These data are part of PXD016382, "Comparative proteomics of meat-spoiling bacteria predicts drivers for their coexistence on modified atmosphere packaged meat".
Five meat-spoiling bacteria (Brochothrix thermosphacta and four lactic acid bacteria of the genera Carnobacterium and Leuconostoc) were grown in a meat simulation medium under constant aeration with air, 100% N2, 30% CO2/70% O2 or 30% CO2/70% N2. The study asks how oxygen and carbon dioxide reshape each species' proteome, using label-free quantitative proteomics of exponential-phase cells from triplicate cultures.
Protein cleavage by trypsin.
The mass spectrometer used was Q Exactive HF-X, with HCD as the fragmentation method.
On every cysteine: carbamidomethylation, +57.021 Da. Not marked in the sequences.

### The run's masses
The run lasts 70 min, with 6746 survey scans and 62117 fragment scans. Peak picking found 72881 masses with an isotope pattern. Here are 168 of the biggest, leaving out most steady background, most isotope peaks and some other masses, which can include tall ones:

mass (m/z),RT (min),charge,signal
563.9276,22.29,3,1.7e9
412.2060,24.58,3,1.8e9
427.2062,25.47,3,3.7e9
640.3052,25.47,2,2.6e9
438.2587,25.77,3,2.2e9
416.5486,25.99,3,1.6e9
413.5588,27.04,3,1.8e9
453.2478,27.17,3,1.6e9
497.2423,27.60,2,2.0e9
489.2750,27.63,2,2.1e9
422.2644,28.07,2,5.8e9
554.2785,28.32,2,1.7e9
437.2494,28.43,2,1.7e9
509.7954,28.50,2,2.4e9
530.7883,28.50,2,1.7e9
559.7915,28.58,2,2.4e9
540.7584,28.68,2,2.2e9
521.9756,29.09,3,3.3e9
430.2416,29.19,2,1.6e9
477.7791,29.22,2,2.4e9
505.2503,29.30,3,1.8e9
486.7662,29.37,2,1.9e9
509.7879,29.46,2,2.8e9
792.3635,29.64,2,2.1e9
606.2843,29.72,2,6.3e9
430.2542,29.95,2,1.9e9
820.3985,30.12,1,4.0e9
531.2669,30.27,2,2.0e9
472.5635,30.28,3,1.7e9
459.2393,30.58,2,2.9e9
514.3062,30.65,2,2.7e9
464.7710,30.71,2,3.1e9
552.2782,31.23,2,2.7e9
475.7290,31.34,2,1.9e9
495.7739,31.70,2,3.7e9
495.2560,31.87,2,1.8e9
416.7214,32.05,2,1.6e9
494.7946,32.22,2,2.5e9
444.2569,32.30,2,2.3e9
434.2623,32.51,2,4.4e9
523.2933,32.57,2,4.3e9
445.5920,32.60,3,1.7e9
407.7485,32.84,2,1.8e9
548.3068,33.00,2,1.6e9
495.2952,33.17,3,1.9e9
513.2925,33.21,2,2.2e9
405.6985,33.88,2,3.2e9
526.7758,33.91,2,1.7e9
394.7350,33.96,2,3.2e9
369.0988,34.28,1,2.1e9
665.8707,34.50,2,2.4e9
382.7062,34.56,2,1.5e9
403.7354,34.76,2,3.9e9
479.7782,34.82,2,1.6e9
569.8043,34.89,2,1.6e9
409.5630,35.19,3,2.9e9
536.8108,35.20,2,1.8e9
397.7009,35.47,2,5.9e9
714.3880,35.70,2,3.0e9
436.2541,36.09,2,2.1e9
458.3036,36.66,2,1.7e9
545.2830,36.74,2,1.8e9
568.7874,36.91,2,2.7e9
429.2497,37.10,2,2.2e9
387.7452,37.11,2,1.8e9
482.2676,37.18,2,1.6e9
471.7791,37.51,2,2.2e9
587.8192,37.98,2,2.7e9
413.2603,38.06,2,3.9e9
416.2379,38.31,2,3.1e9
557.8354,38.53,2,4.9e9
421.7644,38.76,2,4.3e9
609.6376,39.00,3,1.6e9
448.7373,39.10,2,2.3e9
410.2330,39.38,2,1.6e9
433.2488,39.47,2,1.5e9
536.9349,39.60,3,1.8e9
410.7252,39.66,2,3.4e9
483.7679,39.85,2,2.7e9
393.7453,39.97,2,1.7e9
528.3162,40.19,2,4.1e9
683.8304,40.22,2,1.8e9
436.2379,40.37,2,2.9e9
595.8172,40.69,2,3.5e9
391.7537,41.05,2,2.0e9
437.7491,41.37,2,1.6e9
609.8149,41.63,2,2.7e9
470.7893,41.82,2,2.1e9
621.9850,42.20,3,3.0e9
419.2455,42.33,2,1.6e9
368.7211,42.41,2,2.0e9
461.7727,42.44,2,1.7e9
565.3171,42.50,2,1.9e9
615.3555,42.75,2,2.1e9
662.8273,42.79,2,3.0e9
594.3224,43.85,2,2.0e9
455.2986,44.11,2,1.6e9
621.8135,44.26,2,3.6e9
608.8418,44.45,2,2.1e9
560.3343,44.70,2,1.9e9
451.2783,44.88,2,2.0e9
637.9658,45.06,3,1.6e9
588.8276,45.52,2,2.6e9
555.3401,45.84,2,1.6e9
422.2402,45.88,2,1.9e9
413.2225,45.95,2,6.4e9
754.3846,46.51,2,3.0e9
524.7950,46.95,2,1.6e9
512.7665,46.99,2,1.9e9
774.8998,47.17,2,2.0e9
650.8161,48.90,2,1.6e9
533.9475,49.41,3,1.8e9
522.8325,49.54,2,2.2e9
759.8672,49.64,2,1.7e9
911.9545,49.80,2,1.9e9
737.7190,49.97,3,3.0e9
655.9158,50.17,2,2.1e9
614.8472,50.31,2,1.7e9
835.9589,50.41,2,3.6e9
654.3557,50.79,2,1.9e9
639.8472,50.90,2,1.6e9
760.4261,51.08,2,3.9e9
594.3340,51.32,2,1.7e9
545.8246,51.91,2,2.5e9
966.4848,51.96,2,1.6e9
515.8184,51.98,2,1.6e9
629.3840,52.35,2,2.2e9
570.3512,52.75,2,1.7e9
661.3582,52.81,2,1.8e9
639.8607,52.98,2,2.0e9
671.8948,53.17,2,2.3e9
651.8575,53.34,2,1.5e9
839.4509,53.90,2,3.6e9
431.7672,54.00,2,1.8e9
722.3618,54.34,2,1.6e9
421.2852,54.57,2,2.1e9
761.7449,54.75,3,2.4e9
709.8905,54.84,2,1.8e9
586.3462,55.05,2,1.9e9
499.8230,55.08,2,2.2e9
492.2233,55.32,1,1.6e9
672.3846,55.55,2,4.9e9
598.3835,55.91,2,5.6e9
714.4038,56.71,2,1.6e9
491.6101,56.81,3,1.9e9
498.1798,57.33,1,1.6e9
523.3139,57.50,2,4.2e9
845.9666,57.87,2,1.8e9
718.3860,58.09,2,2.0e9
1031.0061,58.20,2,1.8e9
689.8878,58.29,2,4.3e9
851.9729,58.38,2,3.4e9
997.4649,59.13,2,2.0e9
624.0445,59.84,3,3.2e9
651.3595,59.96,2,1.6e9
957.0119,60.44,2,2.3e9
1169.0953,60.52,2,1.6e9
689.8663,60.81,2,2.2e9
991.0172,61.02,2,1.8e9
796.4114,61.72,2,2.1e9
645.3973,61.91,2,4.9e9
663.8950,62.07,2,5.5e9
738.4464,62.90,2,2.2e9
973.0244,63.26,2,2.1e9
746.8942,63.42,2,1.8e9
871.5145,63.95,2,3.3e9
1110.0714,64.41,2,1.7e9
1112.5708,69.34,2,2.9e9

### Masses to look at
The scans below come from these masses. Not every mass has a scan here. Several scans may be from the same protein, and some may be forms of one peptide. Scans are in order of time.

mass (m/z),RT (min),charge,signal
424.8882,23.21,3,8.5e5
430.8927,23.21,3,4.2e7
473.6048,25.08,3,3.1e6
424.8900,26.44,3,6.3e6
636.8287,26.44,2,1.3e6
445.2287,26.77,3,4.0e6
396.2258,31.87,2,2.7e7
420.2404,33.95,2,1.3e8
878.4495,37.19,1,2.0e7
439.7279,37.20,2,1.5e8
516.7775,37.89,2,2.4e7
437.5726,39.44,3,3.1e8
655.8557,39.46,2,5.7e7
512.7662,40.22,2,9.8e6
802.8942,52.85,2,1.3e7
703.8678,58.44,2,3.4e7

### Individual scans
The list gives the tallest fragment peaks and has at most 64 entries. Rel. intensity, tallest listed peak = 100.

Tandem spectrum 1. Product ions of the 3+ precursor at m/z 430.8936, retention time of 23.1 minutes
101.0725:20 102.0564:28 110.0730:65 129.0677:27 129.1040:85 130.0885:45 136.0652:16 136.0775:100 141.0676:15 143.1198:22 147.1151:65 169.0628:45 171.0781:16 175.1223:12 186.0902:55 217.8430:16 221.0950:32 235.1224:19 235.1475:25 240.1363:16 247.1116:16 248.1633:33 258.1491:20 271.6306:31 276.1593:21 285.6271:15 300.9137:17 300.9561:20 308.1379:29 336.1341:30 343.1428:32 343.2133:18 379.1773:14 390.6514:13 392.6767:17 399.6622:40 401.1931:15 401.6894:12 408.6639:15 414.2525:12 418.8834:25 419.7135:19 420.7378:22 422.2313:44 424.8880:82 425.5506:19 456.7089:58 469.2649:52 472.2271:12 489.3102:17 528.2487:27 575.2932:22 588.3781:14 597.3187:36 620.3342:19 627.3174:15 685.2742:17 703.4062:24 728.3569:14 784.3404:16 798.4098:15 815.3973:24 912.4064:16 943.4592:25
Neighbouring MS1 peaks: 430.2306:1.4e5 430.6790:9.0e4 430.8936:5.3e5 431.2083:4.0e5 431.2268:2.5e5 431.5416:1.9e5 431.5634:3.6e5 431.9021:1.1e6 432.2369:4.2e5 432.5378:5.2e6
Best candidate: ESHPHDVQITK
Match confidence: very high, 99%
Source protein: Inosine-5'-monophosphate dehydrogenase (guaB, A0A2R8A4L3)
Peaks accounted for: 147.1151 -> y1, 248.1633 -> y2, 489.3102 -> y4, 588.3781 -> y5, 703.4062 -> y6, 420.7378 -> y7^2, 469.2649 -> y8^2, 129.1040 -> y1-H2O, 130.0885 -> y1-NH3, 336.1341 -> b3-H2O, 285.6271 -> b5-H2O^2, 685.2742 -> b6-H2O, 343.1428 -> b6-H2O^2, 784.3404 -> b7-H2O, 392.6767 -> b7-H2O^2, 912.4064 -> b8-H2O, 456.7089 -> b8-H2O^2, 102.0564 -> a1, 424.8880 -> precursor-H2O^3, 101.0725 -> imm Q, 110.0730 -> imm H
Probably mixed in: GQYGASTVHDEK [z=3] - 186.0902 -> b2, 276.1593 -> y2, 528.2487 -> y4, 627.3174 -> y5, 815.3973 -> y7, 943.4592 -> y9

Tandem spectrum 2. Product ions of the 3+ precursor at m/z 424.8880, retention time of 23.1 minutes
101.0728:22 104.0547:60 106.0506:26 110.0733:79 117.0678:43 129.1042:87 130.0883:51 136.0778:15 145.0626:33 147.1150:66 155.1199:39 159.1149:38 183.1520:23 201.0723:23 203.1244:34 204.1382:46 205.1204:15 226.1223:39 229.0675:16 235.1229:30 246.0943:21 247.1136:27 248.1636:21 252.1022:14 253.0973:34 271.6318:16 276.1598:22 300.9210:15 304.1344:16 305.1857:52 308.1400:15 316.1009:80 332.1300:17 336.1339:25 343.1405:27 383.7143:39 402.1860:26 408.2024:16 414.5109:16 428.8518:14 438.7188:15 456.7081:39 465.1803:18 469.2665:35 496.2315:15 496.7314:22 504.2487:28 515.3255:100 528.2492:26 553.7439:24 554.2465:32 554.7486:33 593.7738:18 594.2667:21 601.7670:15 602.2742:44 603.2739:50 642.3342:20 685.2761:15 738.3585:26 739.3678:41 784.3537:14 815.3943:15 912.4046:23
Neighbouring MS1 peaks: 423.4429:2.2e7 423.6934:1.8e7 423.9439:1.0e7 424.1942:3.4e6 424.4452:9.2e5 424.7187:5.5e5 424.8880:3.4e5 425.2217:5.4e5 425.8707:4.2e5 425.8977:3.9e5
Against scan 1, the neutral mass is about 18.02 Da lighter. Shared peaks include that scan's y1, y2 and y8^2.
Best candidate: ES[-18.0106]HPHDVQITK
Match confidence: low, 50%
Competing matches: E[-18.0106]SHPHDVQITK (very low, 30%)
Same sequence; the site is what is uncertain.
Source protein: Inosine-5'-monophosphate dehydrogenase (guaB, A0A2R8A4L3)
Peaks accounted for under the best match: 147.1150 -> y1, 248.1636 -> y2, 469.2665 -> y8^2, 336.1339 -> b3, 685.2761 -> b6, 343.1405 -> b6^2, 784.3537 -> b7, 912.4046 -> b8, 456.7081 -> b8^2, 129.1042 -> y1-H2O, 130.0883 -> y1-NH3, 504.2487 -> b9-H2O^2, 308.1400 -> a3, 101.0728 -> imm Q, 110.0733 -> imm H

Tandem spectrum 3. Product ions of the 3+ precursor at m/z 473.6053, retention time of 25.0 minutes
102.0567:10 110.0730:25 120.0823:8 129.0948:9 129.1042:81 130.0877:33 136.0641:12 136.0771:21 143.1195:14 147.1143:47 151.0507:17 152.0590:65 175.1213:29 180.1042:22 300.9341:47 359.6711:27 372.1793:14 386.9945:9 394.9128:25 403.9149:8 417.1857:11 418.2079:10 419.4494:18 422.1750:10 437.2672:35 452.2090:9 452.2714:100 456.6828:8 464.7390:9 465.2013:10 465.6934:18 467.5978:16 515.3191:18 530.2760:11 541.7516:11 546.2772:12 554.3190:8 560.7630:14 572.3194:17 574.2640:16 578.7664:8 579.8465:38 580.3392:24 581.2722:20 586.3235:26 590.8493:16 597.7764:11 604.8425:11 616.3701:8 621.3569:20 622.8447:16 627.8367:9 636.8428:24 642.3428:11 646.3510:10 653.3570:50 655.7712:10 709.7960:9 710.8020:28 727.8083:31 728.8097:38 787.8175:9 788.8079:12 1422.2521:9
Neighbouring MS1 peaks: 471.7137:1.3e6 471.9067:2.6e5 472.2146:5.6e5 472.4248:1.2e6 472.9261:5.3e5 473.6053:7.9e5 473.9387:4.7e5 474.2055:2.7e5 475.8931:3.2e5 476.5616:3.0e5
Best candidate: no peptide assigned

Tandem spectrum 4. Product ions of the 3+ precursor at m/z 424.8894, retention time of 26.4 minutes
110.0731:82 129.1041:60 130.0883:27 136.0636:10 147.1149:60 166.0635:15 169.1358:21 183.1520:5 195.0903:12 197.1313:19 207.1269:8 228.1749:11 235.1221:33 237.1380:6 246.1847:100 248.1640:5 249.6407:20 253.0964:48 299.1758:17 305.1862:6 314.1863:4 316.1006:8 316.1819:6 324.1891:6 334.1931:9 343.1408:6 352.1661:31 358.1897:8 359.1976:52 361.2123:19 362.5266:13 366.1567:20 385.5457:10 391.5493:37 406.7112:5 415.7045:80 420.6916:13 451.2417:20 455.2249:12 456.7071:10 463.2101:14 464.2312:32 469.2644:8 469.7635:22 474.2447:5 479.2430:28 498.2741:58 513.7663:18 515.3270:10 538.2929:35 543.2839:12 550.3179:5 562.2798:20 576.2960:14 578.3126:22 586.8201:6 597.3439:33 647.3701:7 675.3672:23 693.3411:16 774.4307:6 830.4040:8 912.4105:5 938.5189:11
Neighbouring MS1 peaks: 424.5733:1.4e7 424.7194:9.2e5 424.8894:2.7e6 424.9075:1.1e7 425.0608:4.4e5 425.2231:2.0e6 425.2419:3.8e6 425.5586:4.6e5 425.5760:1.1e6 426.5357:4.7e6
Best candidate: [-18.0106]-ESHPHDVQITK
Match confidence: very low, 25%
Source protein: Inosine-5'-monophosphate dehydrogenase (guaB, A0A2R8A4L3), if the peptide is right
Peaks accounted for: 147.1149 -> y1, 248.1640 -> y2, 469.2644 -> y8^2, 343.1408 -> b6^2, 912.4105 -> b8, 456.7071 -> b8^2, 129.1041 -> y1-H2O, 130.0883 -> y1-NH3, 110.0731 -> imm H

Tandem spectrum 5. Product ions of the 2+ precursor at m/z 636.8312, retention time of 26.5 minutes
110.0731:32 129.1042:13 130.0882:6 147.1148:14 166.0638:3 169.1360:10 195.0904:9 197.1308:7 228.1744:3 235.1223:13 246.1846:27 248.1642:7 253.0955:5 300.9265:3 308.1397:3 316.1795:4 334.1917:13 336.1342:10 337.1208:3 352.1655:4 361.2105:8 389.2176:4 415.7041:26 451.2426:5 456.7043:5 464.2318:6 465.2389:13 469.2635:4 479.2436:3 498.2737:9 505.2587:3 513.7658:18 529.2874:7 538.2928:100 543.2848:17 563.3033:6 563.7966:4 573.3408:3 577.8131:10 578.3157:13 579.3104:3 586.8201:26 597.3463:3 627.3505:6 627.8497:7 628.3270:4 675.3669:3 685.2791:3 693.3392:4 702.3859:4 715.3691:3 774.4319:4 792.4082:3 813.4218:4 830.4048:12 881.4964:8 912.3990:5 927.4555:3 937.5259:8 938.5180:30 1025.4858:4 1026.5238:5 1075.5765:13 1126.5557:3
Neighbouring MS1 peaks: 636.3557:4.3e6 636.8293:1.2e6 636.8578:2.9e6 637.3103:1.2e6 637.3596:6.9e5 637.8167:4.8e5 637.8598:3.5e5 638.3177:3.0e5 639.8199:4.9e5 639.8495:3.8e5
Best candidate: [-18.0106]-ESHPHDVQITK
Match confidence: low, 40%
Source protein: Inosine-5'-monophosphate dehydrogenase (guaB, A0A2R8A4L3), if the peptide is right
Peaks accounted for: 147.1148 -> y1, 248.1642 -> y2, 937.5259 -> y8, 469.2635 -> y8^2, 336.1342 -> b3, 685.2791 -> b6, 912.3990 -> b8, 456.7043 -> b8^2, 1025.4858 -> b9, 1126.5557 -> b10, 129.1042 -> y1-H2O, 130.0882 -> y1-NH3, 529.2874 -> y9-NH3^2, 308.1397 -> a3, 110.0731 -> imm H

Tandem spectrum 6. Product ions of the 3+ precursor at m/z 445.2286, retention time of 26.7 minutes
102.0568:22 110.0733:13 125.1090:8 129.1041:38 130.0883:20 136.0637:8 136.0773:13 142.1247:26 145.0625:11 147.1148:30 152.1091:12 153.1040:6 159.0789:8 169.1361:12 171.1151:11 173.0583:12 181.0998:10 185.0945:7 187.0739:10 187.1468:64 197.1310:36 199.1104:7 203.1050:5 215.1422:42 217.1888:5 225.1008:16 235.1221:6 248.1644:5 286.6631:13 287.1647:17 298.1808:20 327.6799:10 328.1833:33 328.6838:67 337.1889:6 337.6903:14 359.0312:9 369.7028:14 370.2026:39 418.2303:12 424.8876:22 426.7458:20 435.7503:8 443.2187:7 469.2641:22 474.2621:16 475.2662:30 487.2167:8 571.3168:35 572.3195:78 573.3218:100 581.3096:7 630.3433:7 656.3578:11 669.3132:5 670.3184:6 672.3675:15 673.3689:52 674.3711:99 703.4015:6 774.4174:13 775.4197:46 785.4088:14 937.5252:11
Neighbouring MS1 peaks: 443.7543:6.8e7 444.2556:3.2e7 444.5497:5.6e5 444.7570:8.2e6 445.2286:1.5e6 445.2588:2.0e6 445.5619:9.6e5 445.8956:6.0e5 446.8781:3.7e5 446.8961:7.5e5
Best candidate: [+43.0058]-ESHPHDVQITK
Match confidence: very low, 35%
Source protein: Inosine-5'-monophosphate dehydrogenase (guaB, A0A2R8A4L3), if the peptide is right
Peaks accounted for: 147.1148 -> y1, 248.1644 -> y2, 703.4015 -> y6, 937.5252 -> y8, 469.2641 -> y8^2, 581.3096 -> y10^2, 173.0583 -> b1, 487.2167 -> b8^2, 129.1041 -> y1-H2O, 130.0883 -> y1-NH3, 145.0625 -> a1, 102.0568 -> imm E, 110.0733 -> imm H

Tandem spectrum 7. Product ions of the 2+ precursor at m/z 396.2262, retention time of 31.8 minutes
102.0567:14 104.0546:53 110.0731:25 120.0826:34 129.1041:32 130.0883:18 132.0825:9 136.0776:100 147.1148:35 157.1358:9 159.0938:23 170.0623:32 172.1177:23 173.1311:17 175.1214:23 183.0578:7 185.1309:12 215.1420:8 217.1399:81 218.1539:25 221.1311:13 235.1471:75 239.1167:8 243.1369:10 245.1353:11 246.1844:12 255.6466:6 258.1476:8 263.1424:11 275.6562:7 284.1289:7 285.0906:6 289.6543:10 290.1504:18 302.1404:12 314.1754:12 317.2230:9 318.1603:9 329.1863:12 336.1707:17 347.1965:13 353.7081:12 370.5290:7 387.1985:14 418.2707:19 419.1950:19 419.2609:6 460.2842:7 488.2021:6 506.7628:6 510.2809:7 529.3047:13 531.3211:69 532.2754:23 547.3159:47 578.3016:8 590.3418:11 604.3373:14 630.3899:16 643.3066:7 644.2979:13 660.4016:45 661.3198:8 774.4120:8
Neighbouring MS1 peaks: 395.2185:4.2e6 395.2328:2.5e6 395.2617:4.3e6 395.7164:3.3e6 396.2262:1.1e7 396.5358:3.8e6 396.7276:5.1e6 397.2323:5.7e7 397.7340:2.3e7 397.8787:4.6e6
Best candidate: MLETAVK
Match confidence: very high, 99%
Source protein: Transcriptional repressor (CKN69_09705, A0A2R8A000)
Peaks accounted for: 147.1148 -> y1, 246.1844 -> y2, 317.2230 -> y3, 418.2707 -> y4, 547.3159 -> y5, 660.4016 -> y6, 245.1353 -> b2, 129.1041 -> y1-H2O, 130.0883 -> y1-NH3, 529.3047 -> y5-H2O, 217.1399 -> a2, 284.1289 -> ETA-H2O internal, 302.1404 -> ETA internal, 102.0567 -> imm E, 104.0546 -> imm M

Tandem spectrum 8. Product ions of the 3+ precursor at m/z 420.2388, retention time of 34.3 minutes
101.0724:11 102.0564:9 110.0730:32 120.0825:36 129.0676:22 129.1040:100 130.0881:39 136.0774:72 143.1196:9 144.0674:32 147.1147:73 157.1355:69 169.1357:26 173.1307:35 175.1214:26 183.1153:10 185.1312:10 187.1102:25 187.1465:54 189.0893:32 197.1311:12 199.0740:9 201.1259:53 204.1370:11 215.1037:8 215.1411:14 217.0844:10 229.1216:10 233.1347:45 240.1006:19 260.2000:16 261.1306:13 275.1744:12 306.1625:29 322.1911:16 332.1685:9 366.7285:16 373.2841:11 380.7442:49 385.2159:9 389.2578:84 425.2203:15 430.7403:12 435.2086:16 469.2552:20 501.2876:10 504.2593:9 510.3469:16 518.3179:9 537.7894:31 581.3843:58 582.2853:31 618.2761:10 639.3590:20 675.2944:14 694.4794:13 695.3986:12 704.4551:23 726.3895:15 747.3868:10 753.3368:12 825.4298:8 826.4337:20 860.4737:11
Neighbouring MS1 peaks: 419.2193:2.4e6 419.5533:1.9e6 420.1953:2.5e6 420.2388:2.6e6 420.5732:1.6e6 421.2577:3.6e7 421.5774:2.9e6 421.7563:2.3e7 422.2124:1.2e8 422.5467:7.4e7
Best candidate: AIDVLKDHGYK
Match confidence: very high, 98%
Source protein: Transcriptional repressor (CKN69_09705, A0A2R8A000)
Peaks accounted for: 147.1147 -> y1, 504.2593 -> y4, 747.3868 -> y6, 860.4737 -> y7, 430.7403 -> y7^2, 537.7894 -> y9^2, 185.1312 -> b2, 129.1040 -> y1-H2O, 130.0881 -> y1-NH3, 157.1355 -> a2, 110.0730 -> imm H, 136.0774 -> imm Y

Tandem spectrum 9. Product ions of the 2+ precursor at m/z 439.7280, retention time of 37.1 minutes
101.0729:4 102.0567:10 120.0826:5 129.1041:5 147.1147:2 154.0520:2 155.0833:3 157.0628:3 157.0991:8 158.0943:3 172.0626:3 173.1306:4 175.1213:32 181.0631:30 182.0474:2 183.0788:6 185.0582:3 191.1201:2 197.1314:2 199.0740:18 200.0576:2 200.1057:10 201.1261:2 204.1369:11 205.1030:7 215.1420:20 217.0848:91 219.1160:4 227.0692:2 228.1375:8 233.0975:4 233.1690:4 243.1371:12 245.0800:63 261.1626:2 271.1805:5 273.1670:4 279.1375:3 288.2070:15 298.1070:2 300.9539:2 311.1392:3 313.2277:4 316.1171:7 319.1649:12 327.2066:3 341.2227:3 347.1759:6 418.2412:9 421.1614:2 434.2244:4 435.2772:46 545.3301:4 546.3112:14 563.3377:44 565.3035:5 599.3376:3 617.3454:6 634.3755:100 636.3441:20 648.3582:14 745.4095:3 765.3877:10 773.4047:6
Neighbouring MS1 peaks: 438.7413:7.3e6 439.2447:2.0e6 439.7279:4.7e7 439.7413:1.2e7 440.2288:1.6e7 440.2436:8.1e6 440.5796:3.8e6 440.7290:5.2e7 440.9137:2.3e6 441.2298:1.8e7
Best candidate: DEAQFIR
Match confidence: very high, 99%
Source protein: Inosine-5'-monophosphate dehydrogenase (guaB, A0A2R8A4L3)
Peaks accounted for: 175.1213 -> y1, 288.2070 -> y2, 435.2772 -> y3, 563.3377 -> y4, 634.3755 -> y5, 245.0800 -> b2, 316.1171 -> b3, 158.0943 -> y1-NH3, 271.1805 -> y2-NH3, 545.3301 -> y4-H2O, 546.3112 -> y4-NH3, 617.3454 -> y5-NH3, 745.4095 -> y6-H2O, 227.0692 -> b2-H2O, 298.1070 -> b3-H2O, 217.0848 -> a2, 200.1057 -> AQ internal, 233.1690 -> FI-CO internal, 261.1626 -> FI internal, 347.1759 -> AQF internal, 101.0729 -> imm Q, 102.0567 -> imm E, 120.0826 -> imm F
Probably mixed in: IEAFVDGK [z=2] - 147.1147 -> y1, 204.1369 -> y2, 243.1371 -> b2, 319.1649 -> y3, 565.3035 -> y5, 636.3441 -> y6, 765.3877 -> y7

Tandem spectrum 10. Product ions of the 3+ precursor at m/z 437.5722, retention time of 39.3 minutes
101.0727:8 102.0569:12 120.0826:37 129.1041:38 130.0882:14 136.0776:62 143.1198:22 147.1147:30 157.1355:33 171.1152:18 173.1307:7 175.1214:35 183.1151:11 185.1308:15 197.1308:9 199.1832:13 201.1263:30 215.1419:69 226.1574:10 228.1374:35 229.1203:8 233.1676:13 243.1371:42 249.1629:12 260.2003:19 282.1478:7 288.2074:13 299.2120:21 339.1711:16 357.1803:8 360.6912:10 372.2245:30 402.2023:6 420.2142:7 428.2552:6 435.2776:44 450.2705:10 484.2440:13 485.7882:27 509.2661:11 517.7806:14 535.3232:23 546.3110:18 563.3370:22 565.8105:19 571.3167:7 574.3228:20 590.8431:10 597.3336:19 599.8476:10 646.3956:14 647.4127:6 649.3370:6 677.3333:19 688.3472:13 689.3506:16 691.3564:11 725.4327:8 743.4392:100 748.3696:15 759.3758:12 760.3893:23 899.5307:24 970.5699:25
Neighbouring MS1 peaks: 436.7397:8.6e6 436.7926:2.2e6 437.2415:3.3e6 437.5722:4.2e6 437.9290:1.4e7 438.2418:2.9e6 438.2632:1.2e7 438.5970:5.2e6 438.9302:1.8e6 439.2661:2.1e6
Compared with scan 9, this peptide measures about 432.25 Da heavier. Recurring here: scan 9's y1, y2, y3 and y4. Shifted by that mass: scan 9's b2 to 677.3333 (b5 here), b3 to 748.3696 (b6 here).
Best candidate: YLRDEAQFIR
Match confidence: very high, 99%
Source protein: Inosine-5'-monophosphate dehydrogenase (guaB, A0A2R8A4L3)
Peaks accounted for: 175.1214 -> y1, 288.2074 -> y2, 435.2776 -> y3, 563.3370 -> y4, 517.7806 -> y8^2, 574.3228 -> y9^2, 677.3333 -> b5, 339.1711 -> b5^2, 748.3696 -> b6, 546.3110 -> y4-NH3, 509.2661 -> y8-NH3^2, 565.8105 -> y9-NH3^2, 249.1629 -> a2, 649.3370 -> a5, 101.0727 -> imm Q, 102.0569 -> imm E, 120.0826 -> imm F, 136.0776 -> imm Y

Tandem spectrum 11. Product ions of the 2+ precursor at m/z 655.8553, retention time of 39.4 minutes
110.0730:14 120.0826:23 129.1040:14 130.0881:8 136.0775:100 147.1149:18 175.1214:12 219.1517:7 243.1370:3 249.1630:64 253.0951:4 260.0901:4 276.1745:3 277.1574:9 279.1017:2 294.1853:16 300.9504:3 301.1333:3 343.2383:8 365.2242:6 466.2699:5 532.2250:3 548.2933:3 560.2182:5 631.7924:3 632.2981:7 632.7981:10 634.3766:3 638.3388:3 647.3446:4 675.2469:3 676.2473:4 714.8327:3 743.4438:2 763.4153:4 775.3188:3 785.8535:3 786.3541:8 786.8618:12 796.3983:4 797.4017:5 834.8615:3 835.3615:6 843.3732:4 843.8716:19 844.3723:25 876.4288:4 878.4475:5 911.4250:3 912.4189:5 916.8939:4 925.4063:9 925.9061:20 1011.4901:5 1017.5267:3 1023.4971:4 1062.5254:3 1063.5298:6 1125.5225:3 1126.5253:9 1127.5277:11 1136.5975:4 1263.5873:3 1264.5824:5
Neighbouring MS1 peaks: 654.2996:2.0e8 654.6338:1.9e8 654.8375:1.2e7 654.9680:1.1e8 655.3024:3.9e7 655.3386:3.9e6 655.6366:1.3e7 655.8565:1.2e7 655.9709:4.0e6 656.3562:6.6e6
Best candidate: YLRDEAQFIR
Match confidence: very high, 99%
Source protein: Inosine-5'-monophosphate dehydrogenase (guaB, A0A2R8A4L3)
Peaks accounted for: 175.1214 -> y1, 634.3766 -> y5, 763.4153 -> y6, 878.4475 -> y7, 277.1574 -> b2, 548.2933 -> b4, 876.4288 -> b7, 1023.4971 -> b8, 1136.5975 -> b9, 1017.5267 -> y8-NH3, 249.1630 -> a2, 647.3446 -> precursor-NH3^2, 120.0826 -> imm F, 136.0775 -> imm Y

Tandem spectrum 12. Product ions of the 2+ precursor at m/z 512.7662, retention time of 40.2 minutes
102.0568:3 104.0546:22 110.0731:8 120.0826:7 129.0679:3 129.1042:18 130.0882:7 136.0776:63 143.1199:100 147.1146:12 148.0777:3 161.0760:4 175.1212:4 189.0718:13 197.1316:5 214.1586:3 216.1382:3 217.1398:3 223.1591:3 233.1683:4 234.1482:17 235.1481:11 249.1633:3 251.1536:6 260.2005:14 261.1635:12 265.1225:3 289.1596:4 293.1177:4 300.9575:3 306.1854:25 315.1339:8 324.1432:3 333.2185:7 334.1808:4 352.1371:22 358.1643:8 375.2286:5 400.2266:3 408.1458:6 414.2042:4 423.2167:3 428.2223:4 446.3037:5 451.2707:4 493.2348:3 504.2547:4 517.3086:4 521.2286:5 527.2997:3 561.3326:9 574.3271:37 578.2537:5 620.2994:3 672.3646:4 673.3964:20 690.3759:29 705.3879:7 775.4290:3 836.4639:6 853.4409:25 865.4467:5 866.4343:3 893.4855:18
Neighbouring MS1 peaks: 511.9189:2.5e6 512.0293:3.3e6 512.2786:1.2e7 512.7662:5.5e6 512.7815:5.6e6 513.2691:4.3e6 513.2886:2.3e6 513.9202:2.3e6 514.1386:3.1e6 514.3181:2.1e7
Best candidate: MGYVGAADLK
Match confidence: very high, 99%
Source protein: Inosine-5'-monophosphate dehydrogenase (guaB, A0A2R8A4L3)
Peaks accounted for: 147.1146 -> y1, 260.2005 -> y2, 375.2286 -> y3, 517.3086 -> y5, 574.3271 -> y6, 673.3964 -> y7, 836.4639 -> y8, 893.4855 -> y9, 189.0718 -> b2, 352.1371 -> b3, 129.1042 -> y1-H2O, 130.0882 -> y1-NH3, 161.0760 -> a2, 324.1432 -> a3, 504.2547 -> precursor-NH3^2, 315.1339 -> GAAD internal, 104.0546 -> imm M, 136.0776 -> imm Y

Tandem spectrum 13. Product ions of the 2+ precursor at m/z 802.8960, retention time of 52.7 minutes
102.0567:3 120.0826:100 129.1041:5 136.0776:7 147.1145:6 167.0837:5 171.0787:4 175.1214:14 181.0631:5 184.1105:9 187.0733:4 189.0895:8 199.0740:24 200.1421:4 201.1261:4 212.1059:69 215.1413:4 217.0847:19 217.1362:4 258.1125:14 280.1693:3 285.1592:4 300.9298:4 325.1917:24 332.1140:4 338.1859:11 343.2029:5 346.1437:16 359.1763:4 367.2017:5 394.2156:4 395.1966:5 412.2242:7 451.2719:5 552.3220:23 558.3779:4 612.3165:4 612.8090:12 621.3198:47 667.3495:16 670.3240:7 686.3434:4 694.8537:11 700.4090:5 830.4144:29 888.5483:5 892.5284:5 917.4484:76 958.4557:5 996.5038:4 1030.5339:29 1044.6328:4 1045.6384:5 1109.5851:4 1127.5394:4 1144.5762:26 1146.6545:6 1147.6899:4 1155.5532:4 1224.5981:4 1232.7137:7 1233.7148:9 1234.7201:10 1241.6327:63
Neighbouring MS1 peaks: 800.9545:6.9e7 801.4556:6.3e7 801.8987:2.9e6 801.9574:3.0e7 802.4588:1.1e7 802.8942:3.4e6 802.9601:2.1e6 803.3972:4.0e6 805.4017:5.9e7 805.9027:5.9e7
Best candidate: ESFPNLSYDTIYR
Match confidence: very high, 99%
Source protein: Transcriptional repressor (CKN69_09705, A0A2R8A000)
Peaks accounted for: 175.1214 -> y1, 338.1859 -> y2, 451.2719 -> y3, 552.3220 -> y4, 667.3495 -> y5, 830.4144 -> y6, 917.4484 -> y7, 1030.5339 -> y8, 1144.5762 -> y9, 1241.6327 -> y10, 621.3198 -> y10^2, 694.8537 -> y11^2, 217.0847 -> b2, 1224.5981 -> y10-NH3, 612.3165 -> y10-H2O^2, 612.8090 -> y10-NH3^2, 686.3434 -> y11-NH3^2, 199.0740 -> b2-H2O, 346.1437 -> b3-H2O, 670.3240 -> b6-H2O, 102.0567 -> a1, 189.0895 -> a2, 184.1105 -> PN-CO internal, 201.1261 -> LS internal, 212.1059 -> PN internal, 215.1413 -> TI internal, 325.1917 -> PNL internal, 359.1763 -> FPN internal, 412.2242 -> PNLS internal, 120.0826 -> imm F, 136.0776 -> imm Y

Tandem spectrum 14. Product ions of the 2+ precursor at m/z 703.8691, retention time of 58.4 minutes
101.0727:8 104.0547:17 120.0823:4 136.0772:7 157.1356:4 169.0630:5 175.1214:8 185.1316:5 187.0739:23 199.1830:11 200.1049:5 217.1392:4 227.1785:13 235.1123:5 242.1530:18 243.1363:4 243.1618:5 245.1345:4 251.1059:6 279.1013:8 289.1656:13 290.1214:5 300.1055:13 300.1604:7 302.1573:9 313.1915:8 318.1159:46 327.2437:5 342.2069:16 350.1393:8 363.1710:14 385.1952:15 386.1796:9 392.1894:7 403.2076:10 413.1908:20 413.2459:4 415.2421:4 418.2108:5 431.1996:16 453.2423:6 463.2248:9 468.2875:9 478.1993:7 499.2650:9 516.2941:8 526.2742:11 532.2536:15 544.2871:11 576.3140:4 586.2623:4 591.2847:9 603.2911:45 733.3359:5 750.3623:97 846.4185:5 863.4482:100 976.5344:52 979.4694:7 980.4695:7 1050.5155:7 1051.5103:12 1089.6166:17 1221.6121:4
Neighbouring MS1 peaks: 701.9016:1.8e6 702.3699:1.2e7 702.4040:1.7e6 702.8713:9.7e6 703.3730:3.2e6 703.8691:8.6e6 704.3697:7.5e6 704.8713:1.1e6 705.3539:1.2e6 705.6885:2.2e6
Best candidate: EGMLLLFANENR
Match confidence: very high, 99%
Source protein: Transcriptional repressor (CKN69_09705, A0A2R8A000)
Peaks accounted for: 175.1214 -> y1, 289.1656 -> y2, 418.2108 -> y3, 532.2536 -> y4, 603.2911 -> y5, 750.3623 -> y6, 863.4482 -> y7, 976.5344 -> y8, 1089.6166 -> y9, 187.0739 -> b2, 318.1159 -> b3, 431.1996 -> b4, 544.2871 -> b5, 586.2623 -> y5-NH3, 733.3359 -> y6-NH3, 846.4185 -> y7-NH3, 169.0630 -> b2-H2O, 300.1055 -> b3-H2O, 413.1908 -> b4-H2O, 526.2742 -> b5-H2O, 290.1214 -> a3, 403.2076 -> a4, 516.2941 -> a5, 199.1830 -> LL-CO internal, 217.1392 -> ML-CO internal, 227.1785 -> LL internal, 245.1345 -> ML internal, 302.1573 -> GML internal, 415.2421 -> GMLL internal, 104.0547 -> imm M, 120.0823 -> imm F

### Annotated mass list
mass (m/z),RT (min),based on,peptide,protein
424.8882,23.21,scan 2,ES[-18.0106]HPHDVQITK (site uncertain),guaB
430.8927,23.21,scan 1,ESHPHDVQITK,guaB
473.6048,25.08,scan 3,not assigned,-
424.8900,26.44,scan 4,[-18.0106]-ESHPHDVQITK (only a guess),"guaB, if the peptide is right"
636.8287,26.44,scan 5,[-18.0106]-ESHPHDVQITK (only a guess),"guaB, if the peptide is right"
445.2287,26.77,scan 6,[+43.0058]-ESHPHDVQITK (only a guess),"guaB, if the peptide is right"
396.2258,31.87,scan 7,MLETAVK,Transcriptional repressor (A0A2R8A000)
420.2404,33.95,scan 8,AIDVLKDHGYK,Transcriptional repressor (A0A2R8A000)
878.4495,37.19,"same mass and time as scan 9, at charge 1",DEAQFIR,guaB
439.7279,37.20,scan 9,DEAQFIR,guaB
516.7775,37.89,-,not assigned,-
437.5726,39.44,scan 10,YLRDEAQFIR,guaB
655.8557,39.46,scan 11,YLRDEAQFIR,guaB
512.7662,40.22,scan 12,MGYVGAADLK,guaB
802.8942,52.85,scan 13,ESFPNLSYDTIYR,Transcriptional repressor (A0A2R8A000)
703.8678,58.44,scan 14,EGMLLLFANENR,Transcriptional repressor (A0A2R8A000)

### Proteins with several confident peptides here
- Scans 1, 2, 9, 10, 11 and 12: 4 peptides of Inosine-5'-monophosphate dehydrogenase (guaB, A0A2R8A4L3). These scans cover residues 448-467 and 475-485 of its 493 residues. Scans 4, 5 and 6 may belong here too.
- Scans 7, 8, 13 and 14: 4 peptides of Transcriptional repressor (CKN69_09705, A0A2R8A000). These scans cover residues 1-7, 9-19, 25-36 and 49-61 of its 141 residues.